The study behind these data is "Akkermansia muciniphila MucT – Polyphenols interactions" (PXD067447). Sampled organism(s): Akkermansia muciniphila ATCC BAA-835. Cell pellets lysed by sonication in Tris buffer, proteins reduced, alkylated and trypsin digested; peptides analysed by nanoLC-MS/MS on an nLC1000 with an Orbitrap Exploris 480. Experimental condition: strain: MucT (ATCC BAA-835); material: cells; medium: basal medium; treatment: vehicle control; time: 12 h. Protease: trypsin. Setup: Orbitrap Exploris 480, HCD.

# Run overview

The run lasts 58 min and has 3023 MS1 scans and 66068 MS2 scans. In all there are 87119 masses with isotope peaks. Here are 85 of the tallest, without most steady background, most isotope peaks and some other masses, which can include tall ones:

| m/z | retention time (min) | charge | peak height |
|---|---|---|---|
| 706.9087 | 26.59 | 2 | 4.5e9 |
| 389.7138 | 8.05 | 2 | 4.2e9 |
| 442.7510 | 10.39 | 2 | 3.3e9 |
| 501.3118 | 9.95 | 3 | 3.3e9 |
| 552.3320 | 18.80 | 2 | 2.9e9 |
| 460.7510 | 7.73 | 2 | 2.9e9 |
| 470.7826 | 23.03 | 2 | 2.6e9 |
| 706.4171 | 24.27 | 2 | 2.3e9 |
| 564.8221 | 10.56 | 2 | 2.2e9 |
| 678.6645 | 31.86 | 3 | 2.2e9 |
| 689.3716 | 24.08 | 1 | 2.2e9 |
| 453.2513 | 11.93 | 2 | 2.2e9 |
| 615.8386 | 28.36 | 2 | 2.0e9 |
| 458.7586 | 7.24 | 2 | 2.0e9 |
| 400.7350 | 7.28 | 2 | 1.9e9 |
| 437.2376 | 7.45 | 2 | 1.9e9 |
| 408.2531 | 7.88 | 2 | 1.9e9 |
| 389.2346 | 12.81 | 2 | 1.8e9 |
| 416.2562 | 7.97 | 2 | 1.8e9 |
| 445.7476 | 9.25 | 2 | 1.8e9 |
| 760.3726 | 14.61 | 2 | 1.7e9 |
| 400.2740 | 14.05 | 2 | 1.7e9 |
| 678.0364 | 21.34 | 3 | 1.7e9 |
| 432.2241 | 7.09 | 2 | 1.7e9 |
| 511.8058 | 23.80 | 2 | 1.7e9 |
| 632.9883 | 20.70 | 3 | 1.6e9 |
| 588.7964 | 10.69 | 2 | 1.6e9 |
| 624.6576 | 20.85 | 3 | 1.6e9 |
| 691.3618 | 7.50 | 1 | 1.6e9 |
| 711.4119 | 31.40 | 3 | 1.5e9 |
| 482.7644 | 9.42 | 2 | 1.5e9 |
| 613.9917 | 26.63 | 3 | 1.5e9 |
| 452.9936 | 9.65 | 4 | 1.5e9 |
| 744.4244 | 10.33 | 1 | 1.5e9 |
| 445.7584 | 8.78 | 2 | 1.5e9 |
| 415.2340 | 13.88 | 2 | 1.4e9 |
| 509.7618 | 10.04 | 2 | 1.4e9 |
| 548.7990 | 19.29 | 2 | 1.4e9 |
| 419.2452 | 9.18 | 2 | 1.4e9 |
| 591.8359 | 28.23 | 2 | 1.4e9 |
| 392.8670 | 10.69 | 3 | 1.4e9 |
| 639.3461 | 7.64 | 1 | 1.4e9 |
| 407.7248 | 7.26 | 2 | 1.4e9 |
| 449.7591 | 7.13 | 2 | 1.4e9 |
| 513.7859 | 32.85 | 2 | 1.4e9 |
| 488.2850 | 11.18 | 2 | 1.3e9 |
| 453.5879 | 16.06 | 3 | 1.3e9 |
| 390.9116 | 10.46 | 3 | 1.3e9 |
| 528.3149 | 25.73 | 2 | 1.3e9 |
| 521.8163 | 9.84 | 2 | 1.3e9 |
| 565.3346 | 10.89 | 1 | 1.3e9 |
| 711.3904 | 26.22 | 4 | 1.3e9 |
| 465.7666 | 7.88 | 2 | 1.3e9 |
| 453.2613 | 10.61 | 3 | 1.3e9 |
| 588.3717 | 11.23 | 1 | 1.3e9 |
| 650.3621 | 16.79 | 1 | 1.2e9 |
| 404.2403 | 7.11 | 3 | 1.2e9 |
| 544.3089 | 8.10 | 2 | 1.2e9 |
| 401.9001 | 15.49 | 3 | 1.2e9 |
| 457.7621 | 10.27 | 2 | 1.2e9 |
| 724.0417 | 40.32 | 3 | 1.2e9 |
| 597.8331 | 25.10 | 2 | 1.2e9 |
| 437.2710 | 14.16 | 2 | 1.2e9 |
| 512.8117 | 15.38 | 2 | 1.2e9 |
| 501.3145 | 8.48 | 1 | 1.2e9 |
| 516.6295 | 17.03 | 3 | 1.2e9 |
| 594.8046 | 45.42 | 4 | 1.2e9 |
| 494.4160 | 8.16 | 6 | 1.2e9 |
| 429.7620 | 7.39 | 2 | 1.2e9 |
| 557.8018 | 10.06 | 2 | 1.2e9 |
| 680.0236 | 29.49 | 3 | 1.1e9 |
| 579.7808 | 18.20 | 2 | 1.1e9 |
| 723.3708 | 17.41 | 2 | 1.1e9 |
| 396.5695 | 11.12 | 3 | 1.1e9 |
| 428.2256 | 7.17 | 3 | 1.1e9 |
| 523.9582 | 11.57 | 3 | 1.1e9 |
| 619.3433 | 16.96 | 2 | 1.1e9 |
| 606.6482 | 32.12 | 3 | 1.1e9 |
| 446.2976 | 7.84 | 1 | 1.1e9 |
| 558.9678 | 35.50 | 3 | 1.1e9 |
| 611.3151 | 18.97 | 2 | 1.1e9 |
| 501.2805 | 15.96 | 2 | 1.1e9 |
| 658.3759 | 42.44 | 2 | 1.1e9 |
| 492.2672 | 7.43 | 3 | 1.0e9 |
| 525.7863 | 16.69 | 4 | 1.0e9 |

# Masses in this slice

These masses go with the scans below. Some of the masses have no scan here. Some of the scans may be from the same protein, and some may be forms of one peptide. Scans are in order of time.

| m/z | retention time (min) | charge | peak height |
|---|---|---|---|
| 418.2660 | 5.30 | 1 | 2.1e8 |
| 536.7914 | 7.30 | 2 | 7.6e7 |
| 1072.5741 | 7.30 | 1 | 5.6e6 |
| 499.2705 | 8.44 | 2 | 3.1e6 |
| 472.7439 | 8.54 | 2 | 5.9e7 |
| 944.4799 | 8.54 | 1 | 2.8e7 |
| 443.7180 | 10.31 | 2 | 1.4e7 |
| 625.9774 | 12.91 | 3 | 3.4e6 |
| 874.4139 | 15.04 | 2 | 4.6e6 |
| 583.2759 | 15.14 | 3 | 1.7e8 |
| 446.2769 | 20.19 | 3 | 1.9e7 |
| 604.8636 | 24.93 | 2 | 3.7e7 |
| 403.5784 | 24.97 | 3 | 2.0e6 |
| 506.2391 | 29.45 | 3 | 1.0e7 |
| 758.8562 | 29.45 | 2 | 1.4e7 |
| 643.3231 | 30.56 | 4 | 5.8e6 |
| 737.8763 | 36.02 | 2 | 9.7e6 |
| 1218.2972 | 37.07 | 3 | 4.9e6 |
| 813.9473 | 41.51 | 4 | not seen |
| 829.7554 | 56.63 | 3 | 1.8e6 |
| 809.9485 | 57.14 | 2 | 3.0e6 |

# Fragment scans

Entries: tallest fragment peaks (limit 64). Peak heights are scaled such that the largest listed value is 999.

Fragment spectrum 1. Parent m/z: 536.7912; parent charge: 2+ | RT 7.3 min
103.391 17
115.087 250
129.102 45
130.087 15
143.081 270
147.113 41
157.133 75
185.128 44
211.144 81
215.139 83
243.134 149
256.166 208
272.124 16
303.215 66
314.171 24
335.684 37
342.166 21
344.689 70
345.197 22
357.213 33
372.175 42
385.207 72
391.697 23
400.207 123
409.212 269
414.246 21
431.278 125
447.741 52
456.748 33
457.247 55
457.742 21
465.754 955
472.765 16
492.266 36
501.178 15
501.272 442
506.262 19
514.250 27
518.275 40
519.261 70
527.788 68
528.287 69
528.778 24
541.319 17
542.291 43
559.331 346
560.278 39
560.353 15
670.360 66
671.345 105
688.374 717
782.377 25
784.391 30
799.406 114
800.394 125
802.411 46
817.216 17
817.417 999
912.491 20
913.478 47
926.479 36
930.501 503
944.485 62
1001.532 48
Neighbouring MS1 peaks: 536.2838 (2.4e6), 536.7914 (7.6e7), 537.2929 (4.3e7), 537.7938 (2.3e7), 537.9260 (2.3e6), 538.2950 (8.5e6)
Likeliest peptide: AALEEQQRK (99%)
From: Membrane protein insertase YidC (yidC, B2URJ4)
Ions assigned: 147.11: y1 | 303.22: y2 | 559.33: y4 | 688.37: y5 | 344.69: y5(2+) | 817.42: y6 | 409.21: y6(2+) | 930.50: y7 | 465.75: y7(2+) | 1001.53: y8 | 501.27: y8(2+) | 143.08: b2 | 256.17: b3 | 385.21: b4 | 514.25: b5 | 129.10: y1-H2O | 130.09: y1-NH3 | 414.25: y3-NH3 | 541.32: y4-H2O | 670.36: y5-H2O | 671.35: y5-NH3 | 335.68: y5-H2O(2+) | 799.41: y6-H2O | 800.39: y6-NH3 | 400.21: y6-H2O(2+) | 912.49: y7-H2O | 913.48: y7-NH3 | 456.75: y7-H2O(2+) | 492.27: y8-H2O(2+) | 115.09: a2 | 357.21: a4 | 527.79: prec-H2O(2+) | 157.13: int. AL-CO | 185.13: int. AL | 215.14: int. LE-CO | 243.13: int. LE | 314.17: int. ALE | 372.18: int. LEE | 528.29: prec-H2O(2+) M+1

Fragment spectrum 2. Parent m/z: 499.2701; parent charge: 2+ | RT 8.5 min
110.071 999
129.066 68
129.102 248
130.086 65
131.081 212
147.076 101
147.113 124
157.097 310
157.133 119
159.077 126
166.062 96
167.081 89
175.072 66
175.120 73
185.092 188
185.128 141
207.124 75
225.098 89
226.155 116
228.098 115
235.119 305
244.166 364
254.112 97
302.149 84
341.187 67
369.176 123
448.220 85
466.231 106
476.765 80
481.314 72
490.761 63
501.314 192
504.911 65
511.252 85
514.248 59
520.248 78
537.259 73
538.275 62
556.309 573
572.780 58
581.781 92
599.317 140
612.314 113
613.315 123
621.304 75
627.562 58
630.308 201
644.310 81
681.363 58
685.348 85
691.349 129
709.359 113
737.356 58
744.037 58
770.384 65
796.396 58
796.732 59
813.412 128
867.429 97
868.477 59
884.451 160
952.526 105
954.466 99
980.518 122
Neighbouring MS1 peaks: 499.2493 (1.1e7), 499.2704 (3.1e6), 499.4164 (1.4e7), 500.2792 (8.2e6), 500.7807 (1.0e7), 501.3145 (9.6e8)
Likeliest peptide: IAEQPPSQK (98%)
From: Serine/threonine protein kinase (Amuc_1159, B2UR99)
Ions assigned: 147.11: y1 | 556.31: y5 | 813.41: y7 | 884.45: y8 | 185.13: b2 | 129.10: y1-H2O | 130.09: y1-NH3 | 867.43: y8-NH3 | 157.13: a2 | 490.76: prec-NH3(2+)

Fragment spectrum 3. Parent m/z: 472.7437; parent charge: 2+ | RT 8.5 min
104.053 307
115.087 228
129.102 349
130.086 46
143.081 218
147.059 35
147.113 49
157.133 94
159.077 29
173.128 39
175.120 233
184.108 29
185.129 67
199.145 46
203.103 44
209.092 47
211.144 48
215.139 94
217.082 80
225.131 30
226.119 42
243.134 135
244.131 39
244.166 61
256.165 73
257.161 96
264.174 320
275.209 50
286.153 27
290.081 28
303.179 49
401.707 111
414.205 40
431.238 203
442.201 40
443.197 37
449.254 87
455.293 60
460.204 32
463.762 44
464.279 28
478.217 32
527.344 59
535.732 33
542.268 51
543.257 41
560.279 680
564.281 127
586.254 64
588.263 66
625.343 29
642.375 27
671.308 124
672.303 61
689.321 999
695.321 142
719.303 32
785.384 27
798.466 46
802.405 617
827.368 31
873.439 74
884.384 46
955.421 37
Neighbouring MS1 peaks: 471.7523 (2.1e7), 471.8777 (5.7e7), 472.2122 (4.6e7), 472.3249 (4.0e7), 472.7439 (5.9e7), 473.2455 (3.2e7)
Relative to scan 1, this peptide measures about 128.10 Da lighter. The peaks in common include scan 1's b2 and b3. Shifted by that mass: scan 1's y2 to 175.12 (y1 here), y4 to 431.24 (y3 here), y5 to 560.28 (y4 here), y6 to 689.32 (y5 here), y7 to 802.41 (y6 here).
Likeliest peptide: AALEEQQR (99%)
From: Membrane protein insertase YidC (yidC, B2URJ4)
Ions assigned: 175.12: y1 | 303.18: y2 | 431.24: y3 | 560.28: y4 | 689.32: y5 | 802.41: y6 | 401.71: y6(2+) | 873.44: y7 | 143.08: b2 | 256.17: b3 | 286.15: y2-NH3 | 414.21: y3-NH3 | 542.27: y4-H2O | 543.26: y4-NH3 | 671.31: y5-H2O | 672.30: y5-NH3 | 785.38: y6-NH3 | 115.09: a2 | 157.13: int. AL-CO | 185.13: int. AL | 215.14: int. LE-CO | 243.13: int. LE

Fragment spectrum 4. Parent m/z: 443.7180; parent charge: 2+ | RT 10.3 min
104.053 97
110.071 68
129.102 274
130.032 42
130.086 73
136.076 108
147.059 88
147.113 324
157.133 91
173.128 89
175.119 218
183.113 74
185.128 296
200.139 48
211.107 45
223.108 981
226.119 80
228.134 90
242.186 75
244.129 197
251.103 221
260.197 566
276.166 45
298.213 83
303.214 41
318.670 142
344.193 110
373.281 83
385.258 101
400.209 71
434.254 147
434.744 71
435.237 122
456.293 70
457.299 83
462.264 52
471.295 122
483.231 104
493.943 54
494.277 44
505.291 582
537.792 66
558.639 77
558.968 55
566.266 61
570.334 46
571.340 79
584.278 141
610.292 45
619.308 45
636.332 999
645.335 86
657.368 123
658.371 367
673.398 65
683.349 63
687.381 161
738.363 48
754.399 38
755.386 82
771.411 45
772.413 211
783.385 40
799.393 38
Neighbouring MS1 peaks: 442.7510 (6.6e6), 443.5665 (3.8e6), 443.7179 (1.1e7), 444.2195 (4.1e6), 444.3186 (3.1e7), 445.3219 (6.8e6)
Likeliest peptide: SYMAMKR (99%)
From: Membrane protein insertase YidC (yidC, B2URJ4)
Ions assigned: 175.12: y1 | 303.21: y2 | 434.25: y3 | 505.29: y4 | 636.33: y5 | 318.67: y5(2+) | 799.39: y6 | 251.10: b2 | 619.31: y5-NH3 | 223.11: a2 | 104.05: immonium M | 136.08: immonium Y

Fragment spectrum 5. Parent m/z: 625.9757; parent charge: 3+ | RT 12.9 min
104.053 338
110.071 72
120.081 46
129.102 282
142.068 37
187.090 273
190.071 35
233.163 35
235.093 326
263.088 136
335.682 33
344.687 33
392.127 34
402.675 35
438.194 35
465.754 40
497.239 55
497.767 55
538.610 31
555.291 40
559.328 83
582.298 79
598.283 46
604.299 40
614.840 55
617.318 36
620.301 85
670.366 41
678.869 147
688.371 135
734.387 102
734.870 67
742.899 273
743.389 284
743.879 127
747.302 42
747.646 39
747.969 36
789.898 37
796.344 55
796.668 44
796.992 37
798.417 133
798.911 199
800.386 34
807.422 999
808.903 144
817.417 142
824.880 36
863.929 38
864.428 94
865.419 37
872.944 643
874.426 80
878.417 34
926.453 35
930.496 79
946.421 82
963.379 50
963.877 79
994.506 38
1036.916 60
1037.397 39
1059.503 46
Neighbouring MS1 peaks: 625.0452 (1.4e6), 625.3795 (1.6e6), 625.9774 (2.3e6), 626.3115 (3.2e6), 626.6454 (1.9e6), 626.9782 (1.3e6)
Relative to scan 1, the neutral mass is about 803.34 Da heavier. The peaks in common include scan 1's y4, y5, y5(2+), y6, y7 and y7(2+). Moved by the same mass: scan 1's b2 to 946.42 (b8 here), b3 to 1059.50 (b9 here).
Likeliest peptide: MMEQQRAALEEQQRK (99%)
From: Membrane protein insertase YidC (yidC, B2URJ4)
Ions assigned: 559.33: y4 | 688.37: y5 | 344.69: y5(2+) | 817.42: y6 | 930.50: y7 | 465.75: y7(2+) | 614.84: y10(2+) | 678.87: y11(2+) | 742.90: y12(2+) | 807.42: y13(2+) | 872.94: y14(2+) | 582.30: y14(3+) | 263.09: b2 | 392.13: b3 | 402.68: b6(2+) | 438.19: b7(2+) | 946.42: b8 | 1059.50: b9 | 865.42: b14(2+) | 129.10: y1-H2O | 670.37: y5-H2O | 335.68: y5-H2O(2+) | 800.39: y6-NH3 | 734.39: y12-NH3(2+) | 798.42: y13-H2O(2+) | 798.91: y13-NH3(2+) | 863.93: y14-H2O(2+) | 864.43: y14-NH3(2+) | 235.09: a2 | 620.30: prec-NH3(3+) | 104.05: immonium M

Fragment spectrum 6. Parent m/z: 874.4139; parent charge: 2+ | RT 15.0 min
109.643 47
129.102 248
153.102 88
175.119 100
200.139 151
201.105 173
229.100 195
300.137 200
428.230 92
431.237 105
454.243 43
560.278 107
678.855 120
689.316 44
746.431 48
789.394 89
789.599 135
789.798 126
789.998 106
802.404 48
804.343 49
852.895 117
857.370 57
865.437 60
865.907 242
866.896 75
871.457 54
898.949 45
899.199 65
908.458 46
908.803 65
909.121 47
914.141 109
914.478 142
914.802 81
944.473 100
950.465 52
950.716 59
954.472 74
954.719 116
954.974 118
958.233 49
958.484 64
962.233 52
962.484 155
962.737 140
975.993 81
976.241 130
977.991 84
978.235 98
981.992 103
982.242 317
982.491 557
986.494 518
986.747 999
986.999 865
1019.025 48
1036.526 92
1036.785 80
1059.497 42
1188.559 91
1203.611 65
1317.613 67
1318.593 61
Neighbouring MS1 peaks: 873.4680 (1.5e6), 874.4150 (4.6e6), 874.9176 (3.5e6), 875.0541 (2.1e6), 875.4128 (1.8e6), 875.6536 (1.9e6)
Compared with scan 5, the neutral mass is about 128.09 Da lighter. Recurring here: that scan's b9. Moved by the same mass, divided by the ion's charge: that scan's y4 to 431.24 (y3 here), y5 to 560.28 (y4 here), y6 to 689.32 (y5 here), y7 to 802.40 (y6 here), y12(2+) to 678.86 (y11(2+) here).
Likeliest peptide: MMEQQRAALEEQQR (90%)
From: Membrane protein insertase YidC (yidC, B2URJ4)
Ions assigned: 175.12: y1 | 431.24: y3 | 560.28: y4 | 689.32: y5 | 802.40: y6 | 944.47: y8 | 678.86: y11(2+) | 804.34: b6 | 1059.50: b9 | 1188.56: b10 | 1317.61: b11 | 857.37: b7-H2O | 865.91: prec-NH3(2+)

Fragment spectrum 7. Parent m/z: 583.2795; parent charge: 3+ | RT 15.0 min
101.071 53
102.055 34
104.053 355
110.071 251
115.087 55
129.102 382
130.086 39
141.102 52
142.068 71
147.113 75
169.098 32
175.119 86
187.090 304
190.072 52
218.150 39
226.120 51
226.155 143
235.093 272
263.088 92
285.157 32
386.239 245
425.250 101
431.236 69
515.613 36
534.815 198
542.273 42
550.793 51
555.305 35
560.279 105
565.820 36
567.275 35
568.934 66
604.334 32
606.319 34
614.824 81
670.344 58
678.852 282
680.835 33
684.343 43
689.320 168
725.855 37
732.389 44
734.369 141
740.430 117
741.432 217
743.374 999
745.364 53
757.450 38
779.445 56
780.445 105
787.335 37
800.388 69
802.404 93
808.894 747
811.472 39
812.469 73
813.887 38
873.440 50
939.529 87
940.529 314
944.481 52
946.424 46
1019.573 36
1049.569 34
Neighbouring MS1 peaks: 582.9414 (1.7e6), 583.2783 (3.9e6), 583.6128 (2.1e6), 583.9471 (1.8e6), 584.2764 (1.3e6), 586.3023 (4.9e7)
Same neutral mass as scan 6, at another charge and at about the same time. The peaks in common include that scan's y1, y3, y4, y5, y6, y8 and y11(2+).
Likeliest peptide: MMEQQRAALEEQQR (99%)
From: Membrane protein insertase YidC (yidC, B2URJ4)
Ions assigned: 175.12: y1 | 431.24: y3 | 560.28: y4 | 689.32: y5 | 802.40: y6 | 873.44: y7 | 944.48: y8 | 550.79: y9(2+) | 614.82: y10(2+) | 678.85: y11(2+) | 743.37: y12(2+) | 808.89: y13(2+) | 263.09: b2 | 946.42: b8 | 542.27: y4-H2O | 670.34: y11-NH3(2+) | 734.37: y12-H2O(2+) | 800.39: y13-NH3(2+) | 235.09: a2 | 101.07: immonium Q | 102.06: immonium E | 104.05: immonium M

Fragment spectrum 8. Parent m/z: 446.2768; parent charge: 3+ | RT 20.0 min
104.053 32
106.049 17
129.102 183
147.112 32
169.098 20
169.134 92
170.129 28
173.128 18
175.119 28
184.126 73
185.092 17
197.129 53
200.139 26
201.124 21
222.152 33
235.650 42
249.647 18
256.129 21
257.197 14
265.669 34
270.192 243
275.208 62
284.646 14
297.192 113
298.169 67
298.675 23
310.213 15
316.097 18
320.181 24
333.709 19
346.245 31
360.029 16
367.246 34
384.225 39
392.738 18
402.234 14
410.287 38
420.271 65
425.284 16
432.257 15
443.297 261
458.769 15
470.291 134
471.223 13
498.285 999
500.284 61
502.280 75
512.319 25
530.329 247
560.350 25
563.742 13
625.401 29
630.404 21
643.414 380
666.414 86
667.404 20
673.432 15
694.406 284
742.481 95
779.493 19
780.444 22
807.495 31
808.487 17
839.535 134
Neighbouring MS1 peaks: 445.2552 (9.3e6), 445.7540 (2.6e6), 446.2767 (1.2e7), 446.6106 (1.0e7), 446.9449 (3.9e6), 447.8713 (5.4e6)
Likeliest peptide: RLPMPVLSPAKK (99%)
From: Membrane protein insertase YidC (yidC, B2URJ4)
Ions assigned: 147.11: y1 | 275.21: y2 | 346.25: y3 | 443.30: y4 | 222.15: y4(2+) | 530.33: y5 | 265.67: y5(2+) | 643.41: y6 | 742.48: y7 | 839.54: y8 | 420.27: y8(2+) | 270.19: b2 | 367.25: b3 | 184.13: b3(2+) | 498.29: b4 | 249.65: b4(2+) | 298.17: b5(2+) | 694.41: b6 | 807.50: b7 | 129.10: y1-H2O | 257.20: y2-H2O | 425.28: y4-H2O | 512.32: y5-H2O | 625.40: y6-H2O | 175.12: b3-H2O(2+) | 470.29: a4 | 666.41: a6 | 779.49: a7 | 169.10: int. PA | 169.13: int. PV-CO | 173.13: int. LS-CO | 185.09: int. SP | 197.13: int. PV | 200.14: int. AK | 201.12: int. LS | 256.13: int. SPA | 297.19: int. PAK | 310.21: int. PVL | 384.23: int. SPAK | 104.05: immonium M

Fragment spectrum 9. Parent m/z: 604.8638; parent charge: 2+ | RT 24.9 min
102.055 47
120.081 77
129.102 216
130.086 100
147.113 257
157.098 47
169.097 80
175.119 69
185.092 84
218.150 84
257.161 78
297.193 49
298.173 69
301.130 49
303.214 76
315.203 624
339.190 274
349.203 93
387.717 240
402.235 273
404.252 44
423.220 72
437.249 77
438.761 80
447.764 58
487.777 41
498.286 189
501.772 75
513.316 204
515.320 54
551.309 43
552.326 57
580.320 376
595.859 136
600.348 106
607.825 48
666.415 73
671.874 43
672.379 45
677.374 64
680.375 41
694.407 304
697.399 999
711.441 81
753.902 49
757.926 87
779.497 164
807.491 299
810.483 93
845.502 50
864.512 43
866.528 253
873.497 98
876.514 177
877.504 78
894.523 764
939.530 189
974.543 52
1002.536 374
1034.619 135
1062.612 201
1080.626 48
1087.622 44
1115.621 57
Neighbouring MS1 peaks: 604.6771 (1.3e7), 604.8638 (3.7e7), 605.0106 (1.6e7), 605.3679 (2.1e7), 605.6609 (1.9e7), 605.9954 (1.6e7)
Compared with scan 8, this peptide measures about 128.10 Da lighter. The peaks in common include scan 8's b4, b5(2+), b6, b7 and y1. Shifted by that mass: scan 8's y3 to 218.15 (y2 here), y4 to 315.20 (y3 here), y5 to 402.24 (y4 here), y6 to 515.32 (y5 here), y8 to 711.44 (y7 here).
Likeliest peptide: RLPMPVLSPAK (99%)
From: Membrane protein insertase YidC (yidC, B2URJ4)
Ions assigned: 147.11: y1 | 218.15: y2 | 315.20: y3 | 402.24: y4 | 515.32: y5 | 711.44: y7 | 939.53: y9 | 498.29: b4 | 298.17: b5(2+) | 694.41: b6 | 807.49: b7 | 404.25: b7(2+) | 894.52: b8 | 447.76: b8(2+) | 1062.61: b10 | 129.10: y1-H2O | 130.09: y1-NH3 | 297.19: y3-H2O | 677.37: b6-NH3 | 339.19: b6-NH3(2+) | 876.51: b8-H2O | 877.50: b8-NH3 | 438.76: b8-H2O(2+) | 974.54: b9-NH3 | 487.78: b9-NH3(2+) | 666.42: a6 | 779.50: a7 | 866.53: a8 | 1034.62: a10 | 595.86: prec-H2O(2+) | 157.10: int. SP-CO | 185.09: int. SP
Apparently also in the isolation window: APRPSAPPVELPSPAVAR, charge 3, m/z 604.68; its peaks: 169.10: b2 | 175.12: y1 | 513.32: y5 | 580.32: b6 | 600.35: y6 | 697.40: y7 | 810.48: y8 | 873.50: b9 | 1002.54: b10 | 1115.62: b11

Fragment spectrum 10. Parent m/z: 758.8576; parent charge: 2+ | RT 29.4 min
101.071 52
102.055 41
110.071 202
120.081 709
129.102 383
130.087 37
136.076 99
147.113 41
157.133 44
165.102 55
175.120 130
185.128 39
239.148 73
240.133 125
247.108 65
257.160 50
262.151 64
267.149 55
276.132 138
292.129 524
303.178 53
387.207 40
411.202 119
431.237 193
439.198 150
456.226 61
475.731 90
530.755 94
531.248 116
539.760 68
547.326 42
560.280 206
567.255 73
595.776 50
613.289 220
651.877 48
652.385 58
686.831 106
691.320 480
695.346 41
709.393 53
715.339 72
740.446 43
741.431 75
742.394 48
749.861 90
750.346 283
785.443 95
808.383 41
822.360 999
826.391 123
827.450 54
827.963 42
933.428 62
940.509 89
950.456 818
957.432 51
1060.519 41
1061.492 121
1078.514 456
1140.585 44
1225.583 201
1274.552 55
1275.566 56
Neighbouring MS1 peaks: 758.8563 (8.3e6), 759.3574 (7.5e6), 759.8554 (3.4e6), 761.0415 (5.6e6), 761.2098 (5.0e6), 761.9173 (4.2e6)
Likeliest peptide: SGFFQKMMEQQR (99%)
From: Membrane protein insertase YidC (yidC, B2URJ4)
Ions assigned: 175.12: y1 | 303.18: y2 | 431.24: y3 | 560.28: y4 | 691.32: y5 | 822.36: y6 | 950.46: y7 | 475.73: y7(2+) | 1078.51: y8 | 539.76: y8(2+) | 1225.58: y9 | 613.29: y9(2+) | 686.83: y10(2+) | 715.34: y11(2+) | 292.13: b3 | 439.20: b4 | 567.26: b5 | 695.35: b6 | 826.39: b7 | 957.43: b8 | 933.43: y7-NH3 | 1061.49: y8-NH3 | 530.76: y8-H2O(2+) | 531.25: y8-NH3(2+) | 808.38: b7-H2O | 411.20: a4 | 750.35: prec-NH3(2+) | 257.16: int. QK | 276.13: int. FQ | 101.07: immonium Q | 102.06: immonium E | 120.08: immonium F

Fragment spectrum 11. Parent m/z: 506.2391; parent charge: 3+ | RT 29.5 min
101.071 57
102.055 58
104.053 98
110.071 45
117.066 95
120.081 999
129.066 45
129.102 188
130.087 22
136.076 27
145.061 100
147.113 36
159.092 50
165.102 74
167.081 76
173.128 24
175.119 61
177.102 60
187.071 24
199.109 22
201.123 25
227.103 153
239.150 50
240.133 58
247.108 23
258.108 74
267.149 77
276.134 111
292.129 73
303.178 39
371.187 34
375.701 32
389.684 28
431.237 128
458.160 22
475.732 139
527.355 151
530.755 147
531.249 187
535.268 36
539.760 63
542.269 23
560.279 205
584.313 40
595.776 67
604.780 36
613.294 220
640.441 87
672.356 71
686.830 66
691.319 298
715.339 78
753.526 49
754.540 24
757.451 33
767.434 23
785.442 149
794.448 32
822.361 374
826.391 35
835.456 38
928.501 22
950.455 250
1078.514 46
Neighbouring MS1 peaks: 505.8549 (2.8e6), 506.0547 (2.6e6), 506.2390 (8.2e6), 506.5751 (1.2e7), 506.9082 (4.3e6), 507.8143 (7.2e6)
The same neutral mass as scan 10, at another charge and at about the same time. Recurring here: that scan's y6, y7, y7(2+), y8, y8(2+), y9(2+), y10(2+) and y11(2+).
Likeliest peptide: SGFFQKMMEQQR (99%)
From: Membrane protein insertase YidC (yidC, B2URJ4)
Ions assigned: 175.12: y1 | 303.18: y2 | 431.24: y3 | 560.28: y4 | 691.32: y5 | 822.36: y6 | 950.46: y7 | 475.73: y7(2+) | 1078.51: y8 | 539.76: y8(2+) | 613.29: y9(2+) | 686.83: y10(2+) | 715.34: y11(2+) | 145.06: b2 | 292.13: b3 | 826.39: b7 | 542.27: y4-H2O | 530.76: y8-H2O(2+) | 531.25: y8-NH3(2+) | 604.78: y9-NH3(2+) | 117.07: a2 | 258.11: int. EQ | 276.13: int. FQ | 535.27: int. FQKM | 101.07: immonium Q | 102.06: immonium E | 104.05: immonium M | 120.08: immonium F

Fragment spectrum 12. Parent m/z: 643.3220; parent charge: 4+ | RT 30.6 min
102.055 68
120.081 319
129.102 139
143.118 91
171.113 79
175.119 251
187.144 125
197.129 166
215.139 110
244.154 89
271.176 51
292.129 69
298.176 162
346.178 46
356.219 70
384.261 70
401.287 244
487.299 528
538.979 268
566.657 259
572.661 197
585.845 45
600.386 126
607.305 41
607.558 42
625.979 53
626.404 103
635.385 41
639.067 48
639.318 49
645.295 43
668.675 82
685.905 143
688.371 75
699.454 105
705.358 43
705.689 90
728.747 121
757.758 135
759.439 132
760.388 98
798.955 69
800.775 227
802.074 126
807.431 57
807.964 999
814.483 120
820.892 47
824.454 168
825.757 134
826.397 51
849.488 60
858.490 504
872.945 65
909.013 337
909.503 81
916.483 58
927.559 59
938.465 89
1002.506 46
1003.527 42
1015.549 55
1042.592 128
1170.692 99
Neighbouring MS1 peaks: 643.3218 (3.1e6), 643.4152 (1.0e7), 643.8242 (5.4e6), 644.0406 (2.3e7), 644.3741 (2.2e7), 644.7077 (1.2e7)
Against scan 5, this peptide measures about 694.35 Da heavier. Recurring here: scan 5's y5, y13(2+) and y14(2+).
Likeliest peptide: SGFFQKMMEQQRAALEEQQRK (90%)
From: Membrane protein insertase YidC (yidC, B2URJ4)
Ions assigned: 688.37: y5 | 807.43: y13(2+) | 872.95: y14(2+) | 938.47: y15(2+) | 625.98: y15(3+) | 1002.51: y16(2+) | 668.68: y16(3+) | 760.39: y18(3+) | 607.31: y19(4+) | 292.13: b3 | 826.40: b7 | 820.89: b14(2+) | 129.10: y1-H2O | 639.07: prec-NH3(4+) | 102.06: immonium E | 120.08: immonium F | 607.56: y19(4+) M+1 | 639.32: prec-NH3(4+) M+1
Apparently also in the isolation window: ITTPFTVKDIDVLPSKR, charge 3, m/z 644.04; its peaks: 175.12: y1 | 215.14: b2 | 487.30: y4 | 600.39: y5 | 699.45: y6 | 814.48: y7 | 927.56: y8 | 1042.59: y9 | 1170.69: y10

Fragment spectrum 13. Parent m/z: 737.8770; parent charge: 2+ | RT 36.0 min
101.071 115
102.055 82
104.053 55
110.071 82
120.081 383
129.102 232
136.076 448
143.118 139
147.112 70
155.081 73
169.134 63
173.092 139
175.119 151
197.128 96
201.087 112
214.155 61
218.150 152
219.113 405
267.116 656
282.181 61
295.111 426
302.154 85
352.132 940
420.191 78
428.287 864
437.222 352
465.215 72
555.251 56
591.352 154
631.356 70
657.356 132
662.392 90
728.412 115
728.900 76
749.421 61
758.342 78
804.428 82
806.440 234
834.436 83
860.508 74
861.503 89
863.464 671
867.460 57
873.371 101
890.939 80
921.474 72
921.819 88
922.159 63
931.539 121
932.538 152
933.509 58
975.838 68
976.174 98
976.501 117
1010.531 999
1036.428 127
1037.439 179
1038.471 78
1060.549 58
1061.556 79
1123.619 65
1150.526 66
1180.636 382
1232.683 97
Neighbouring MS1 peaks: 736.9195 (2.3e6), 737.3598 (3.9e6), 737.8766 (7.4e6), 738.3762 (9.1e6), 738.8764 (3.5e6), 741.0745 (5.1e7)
Likeliest peptide: YMGIFGGSAYPIAK (99%)
From: Membrane protein insertase YidC (yidC, B2URJ4)
Ions assigned: 147.11: y1 | 218.15: y2 | 428.29: y4 | 591.35: y5 | 662.39: y6 | 749.42: y7 | 806.44: y8 | 863.46: y9 | 1010.53: y10 | 1123.62: y11 | 1180.64: y12 | 295.11: b2 | 352.13: b3 | 465.22: b4 | 129.10: y1-H2O | 267.12: a2 | 437.22: a4 | 282.18: int. PIA | 302.15: int. MGI | 104.05: immonium M | 120.08: immonium F | 136.08: immonium Y

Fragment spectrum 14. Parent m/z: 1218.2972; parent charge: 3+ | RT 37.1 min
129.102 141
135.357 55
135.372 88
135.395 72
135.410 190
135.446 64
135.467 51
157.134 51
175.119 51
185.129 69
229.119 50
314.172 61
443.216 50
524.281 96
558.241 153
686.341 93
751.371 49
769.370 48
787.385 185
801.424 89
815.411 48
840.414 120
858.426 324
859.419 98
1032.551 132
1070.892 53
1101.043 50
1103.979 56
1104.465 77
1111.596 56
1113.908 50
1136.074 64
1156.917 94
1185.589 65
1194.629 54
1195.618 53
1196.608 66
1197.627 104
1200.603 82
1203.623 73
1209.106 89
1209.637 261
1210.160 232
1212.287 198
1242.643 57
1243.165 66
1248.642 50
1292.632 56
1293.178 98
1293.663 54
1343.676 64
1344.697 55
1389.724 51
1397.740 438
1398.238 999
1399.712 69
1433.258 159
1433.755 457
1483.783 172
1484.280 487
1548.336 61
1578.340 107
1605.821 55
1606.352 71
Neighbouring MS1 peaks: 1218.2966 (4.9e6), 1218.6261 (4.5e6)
Likeliest peptide: ALEEDKTAPITLVATQEVNGRQ[+0.9840]EPFITYTFNR (15%); ALEEDKTAPITLVATQEVNGRQEPFITYTFN[+0.9840]R (15%); ALEEDKTAPITLVATQEVNGRQEPFITYTFNR as its M+1 isotope (5%)
From: Membrane protein insertase YidC (yidC, B2URJ4), if the peptide is right
Ions assigned for the first candidate: 175.12: y1 | 815.41: y13(2+) | 1101.04: y18(2+) | 1242.64: y21(2+) | 1293.18: y22(2+) | 1398.24: y24(2+) | 1433.76: y25(2+) | 1484.28: y26(2+) | 1548.34: y27(2+) | 1605.82: y28(2+) | 1113.91: y29(3+) | 1156.92: y30(3+) | 185.13: b2 | 314.17: b3 | 443.22: b4 | 558.24: b5 | 686.34: b6 | 787.39: b7 | 858.43: b8 | 1389.72: y24-NH3(2+) | 769.37: b7-H2O | 840.41: b8-H2O | 1032.55: b20-NH3(2+) | 157.13: a2 | 1212.29: prec-H2O(3+) | 229.12: int. EV

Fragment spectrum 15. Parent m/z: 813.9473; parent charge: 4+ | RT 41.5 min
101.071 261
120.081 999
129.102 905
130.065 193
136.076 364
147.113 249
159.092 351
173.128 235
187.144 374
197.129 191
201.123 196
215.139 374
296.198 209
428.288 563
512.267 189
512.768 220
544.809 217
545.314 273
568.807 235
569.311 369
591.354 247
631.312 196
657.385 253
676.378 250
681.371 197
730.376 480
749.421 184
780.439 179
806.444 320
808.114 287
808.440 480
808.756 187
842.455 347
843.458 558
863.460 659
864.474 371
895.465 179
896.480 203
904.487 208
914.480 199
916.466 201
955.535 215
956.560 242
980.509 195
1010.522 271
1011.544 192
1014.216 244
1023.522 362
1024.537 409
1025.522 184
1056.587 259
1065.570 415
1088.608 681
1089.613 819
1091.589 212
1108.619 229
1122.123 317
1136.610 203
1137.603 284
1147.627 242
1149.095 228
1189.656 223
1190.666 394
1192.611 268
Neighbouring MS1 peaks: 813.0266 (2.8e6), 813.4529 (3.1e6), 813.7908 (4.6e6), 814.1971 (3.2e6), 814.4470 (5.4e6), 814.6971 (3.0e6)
Relative to scan 13, the neutral mass is about 1778.02 Da heavier. The peaks in common include scan 13's y1, y4, y5, y7, y8, y9 and y10.
Likeliest peptide: LTVSLLNKSPNVQDLRYMGIFGGSAYPIAK (90%)
From: Membrane protein insertase YidC (yidC, B2URJ4)
Ions assigned: 147.11: y1 | 428.29: y4 | 591.35: y5 | 749.42: y7 | 806.44: y8 | 863.46: y9 | 1010.52: y10 | 1149.10: y21(2+) | 1192.61: y22(2+) | 980.51: y27(3+) | 215.14: b2 | 956.56: b9 | 1065.57: b19(2+) | 1122.12: b20(2+) | 864.47: b24(3+) | 129.10: y1-H2O | 201.12: y2-NH3 | 197.13: b2-H2O | 296.20: b3-H2O | 1056.59: b19-H2O(2+) | 187.14: a2 | 101.07: immonium Q | 120.08: immonium F | 136.08: immonium Y
Apparently also in the isolation window: RIPADQVDQLLTPIFDREAIK, charge 3, m/z 813.45; its peaks: 681.37: b6 | 780.44: b7 | 895.47: b8 | 1023.52: b9 | 1088.61: y9 | 1136.61: b10 | 1189.66: y10

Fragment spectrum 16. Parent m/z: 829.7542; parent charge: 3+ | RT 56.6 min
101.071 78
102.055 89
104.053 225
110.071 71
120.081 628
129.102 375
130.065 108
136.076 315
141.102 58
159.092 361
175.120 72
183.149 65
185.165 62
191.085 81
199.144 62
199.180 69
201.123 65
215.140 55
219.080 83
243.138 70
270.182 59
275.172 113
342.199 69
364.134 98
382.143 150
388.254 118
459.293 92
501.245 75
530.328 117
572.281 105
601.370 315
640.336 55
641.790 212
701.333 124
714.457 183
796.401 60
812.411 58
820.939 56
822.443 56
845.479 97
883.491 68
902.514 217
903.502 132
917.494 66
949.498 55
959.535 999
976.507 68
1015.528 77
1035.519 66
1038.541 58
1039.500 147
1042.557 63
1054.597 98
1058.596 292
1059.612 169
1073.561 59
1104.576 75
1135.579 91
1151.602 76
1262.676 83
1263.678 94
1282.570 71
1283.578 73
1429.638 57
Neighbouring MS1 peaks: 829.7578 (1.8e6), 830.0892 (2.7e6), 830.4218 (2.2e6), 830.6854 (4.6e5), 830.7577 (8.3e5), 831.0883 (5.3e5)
Likeliest peptide: MSYMNNKGLWGFVGGMIAAAIGAK (99%)
From: DUF1490 domain-containing protein (Amuc_1084, B2UR25)
Ions assigned: 275.17: y3 | 388.25: y4 | 459.29: y5 | 530.33: y6 | 601.37: y7 | 714.46: y8 | 845.48: y9 | 902.51: y10 | 959.54: y11 | 1058.60: y12 | 1262.68: y14 | 219.08: b2 | 382.14: b3 | 1282.57: b11 | 641.79: b11(2+) | 1429.64: b12 | 129.10: y1-H2O | 201.12: y2-NH3 | 364.13: b3-H2O | 191.09: a2 | 104.05: immonium M | 120.08: immonium F | 136.08: immonium Y | 159.09: immonium W | 1263.68: y14 M+1 | 1283.58: b11 M+1

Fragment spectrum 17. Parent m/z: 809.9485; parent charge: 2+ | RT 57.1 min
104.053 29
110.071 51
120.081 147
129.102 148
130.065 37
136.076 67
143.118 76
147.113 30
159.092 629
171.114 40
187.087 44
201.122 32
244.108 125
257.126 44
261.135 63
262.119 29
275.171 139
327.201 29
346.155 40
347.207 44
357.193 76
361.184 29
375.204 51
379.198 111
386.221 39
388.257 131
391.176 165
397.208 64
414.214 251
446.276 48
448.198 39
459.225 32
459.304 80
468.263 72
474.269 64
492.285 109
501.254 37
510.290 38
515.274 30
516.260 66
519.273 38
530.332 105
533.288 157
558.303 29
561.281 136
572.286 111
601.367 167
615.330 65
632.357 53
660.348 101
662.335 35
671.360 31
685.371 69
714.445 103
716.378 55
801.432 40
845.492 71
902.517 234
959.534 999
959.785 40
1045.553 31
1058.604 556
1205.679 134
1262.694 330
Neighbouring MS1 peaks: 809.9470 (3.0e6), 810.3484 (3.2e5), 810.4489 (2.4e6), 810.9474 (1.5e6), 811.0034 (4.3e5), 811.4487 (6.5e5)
Against scan 16, the neutral mass is about 868.36 Da lighter. The peaks in common include that scan's y6, y7, y8, y9, y10, y11, y12 and y14. Moved by the same mass: scan 16's b11 to 414.21 (b4 here), b12 to 561.28 (b5 here).
Likeliest peptide: GLWGFVGGMIAAAIGAK (90%)
From: DUF1490 domain-containing protein (Amuc_1084, B2UR25)
Ions assigned: 147.11: y1 | 275.17: y3 | 388.26: y4 | 530.33: y6 | 601.37: y7 | 714.45: y8 | 845.49: y9 | 902.52: y10 | 959.53: y11 | 1058.60: y12 | 1205.68: y13 | 1262.69: y14 | 171.11: b2 | 357.19: b3 | 414.21: b4 | 561.28: b5 | 660.35: b6 | 129.10: y1-H2O | 201.12: y2-NH3 | 716.38: y15-NH3(2+) | 143.12: a2 | 386.22: a4 | 533.29: a5 | 632.36: a6 | 801.43: prec-NH3(2+) | 244.11: int. WG | 327.20: int. IAAA | 391.18: int. WGF | 104.05: immonium M | 120.08: immonium F | 159.09: immonium W

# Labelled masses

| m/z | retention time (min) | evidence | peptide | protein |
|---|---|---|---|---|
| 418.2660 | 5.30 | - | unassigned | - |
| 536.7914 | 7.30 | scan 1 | AALEEQQRK | yidC |
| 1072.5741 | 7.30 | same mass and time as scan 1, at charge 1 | AALEEQQRK | yidC |
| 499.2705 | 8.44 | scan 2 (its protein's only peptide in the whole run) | IAEQPPSQK | Serine/threonine protein kinase (B2UR99) (rests on one peptide) |
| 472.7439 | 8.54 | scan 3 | AALEEQQR | yidC |
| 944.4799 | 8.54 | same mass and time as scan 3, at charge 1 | AALEEQQR | yidC |
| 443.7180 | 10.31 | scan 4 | SYMAMKR | yidC |
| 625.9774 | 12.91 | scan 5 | MMEQQRAALEEQQRK | yidC |
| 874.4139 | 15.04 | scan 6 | MMEQQRAALEEQQR | yidC |
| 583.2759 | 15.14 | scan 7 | MMEQQRAALEEQQR | yidC |
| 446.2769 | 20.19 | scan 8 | RLPMPVLSPAKK | yidC |
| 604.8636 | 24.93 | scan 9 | RLPMPVLSPAK | yidC |
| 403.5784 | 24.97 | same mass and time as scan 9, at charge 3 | RLPMPVLSPAK | yidC |
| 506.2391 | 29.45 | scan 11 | SGFFQKMMEQQR | yidC |
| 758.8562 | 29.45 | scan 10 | SGFFQKMMEQQR | yidC |
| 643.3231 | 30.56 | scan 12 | SGFFQKMMEQQRAALEEQQRK | yidC |
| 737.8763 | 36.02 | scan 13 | YMGIFGGSAYPIAK | yidC |
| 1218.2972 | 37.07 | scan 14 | ALEEDKTAPITLVATQEVNGRQ[+0.9840]EPFITYTFNR (only a guess) | yidC, if the peptide is right |
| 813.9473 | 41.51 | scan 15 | LTVSLLNKSPNVQDLRYMGIFGGSAYPIAK | yidC |
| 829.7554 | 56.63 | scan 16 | MSYMNNKGLWGFVGGMIAAAIGAK | DUF1490 domain-containing protein (B2UR25) |
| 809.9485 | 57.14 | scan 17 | GLWGFVGGMIAAAIGAK | DUF1490 domain-containing protein (B2UR25) |

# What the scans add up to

- Scans 1, 3, 4, 5, 6, 7, 8, 9, 10, 11, 12, 13 and 15: 11 peptides of Membrane protein insertase YidC (yidC, B2URJ4). These scans cover residues 202-231, 417-423, 581-592 and 595-615 of its 628 residues. Scan 14 may belong here too.
- Scans 16 and 17: 2 peptides of DUF1490 domain-containing protein (Amuc_1084, B2UR25). These scans cover residues 14-37 of its 89 residues.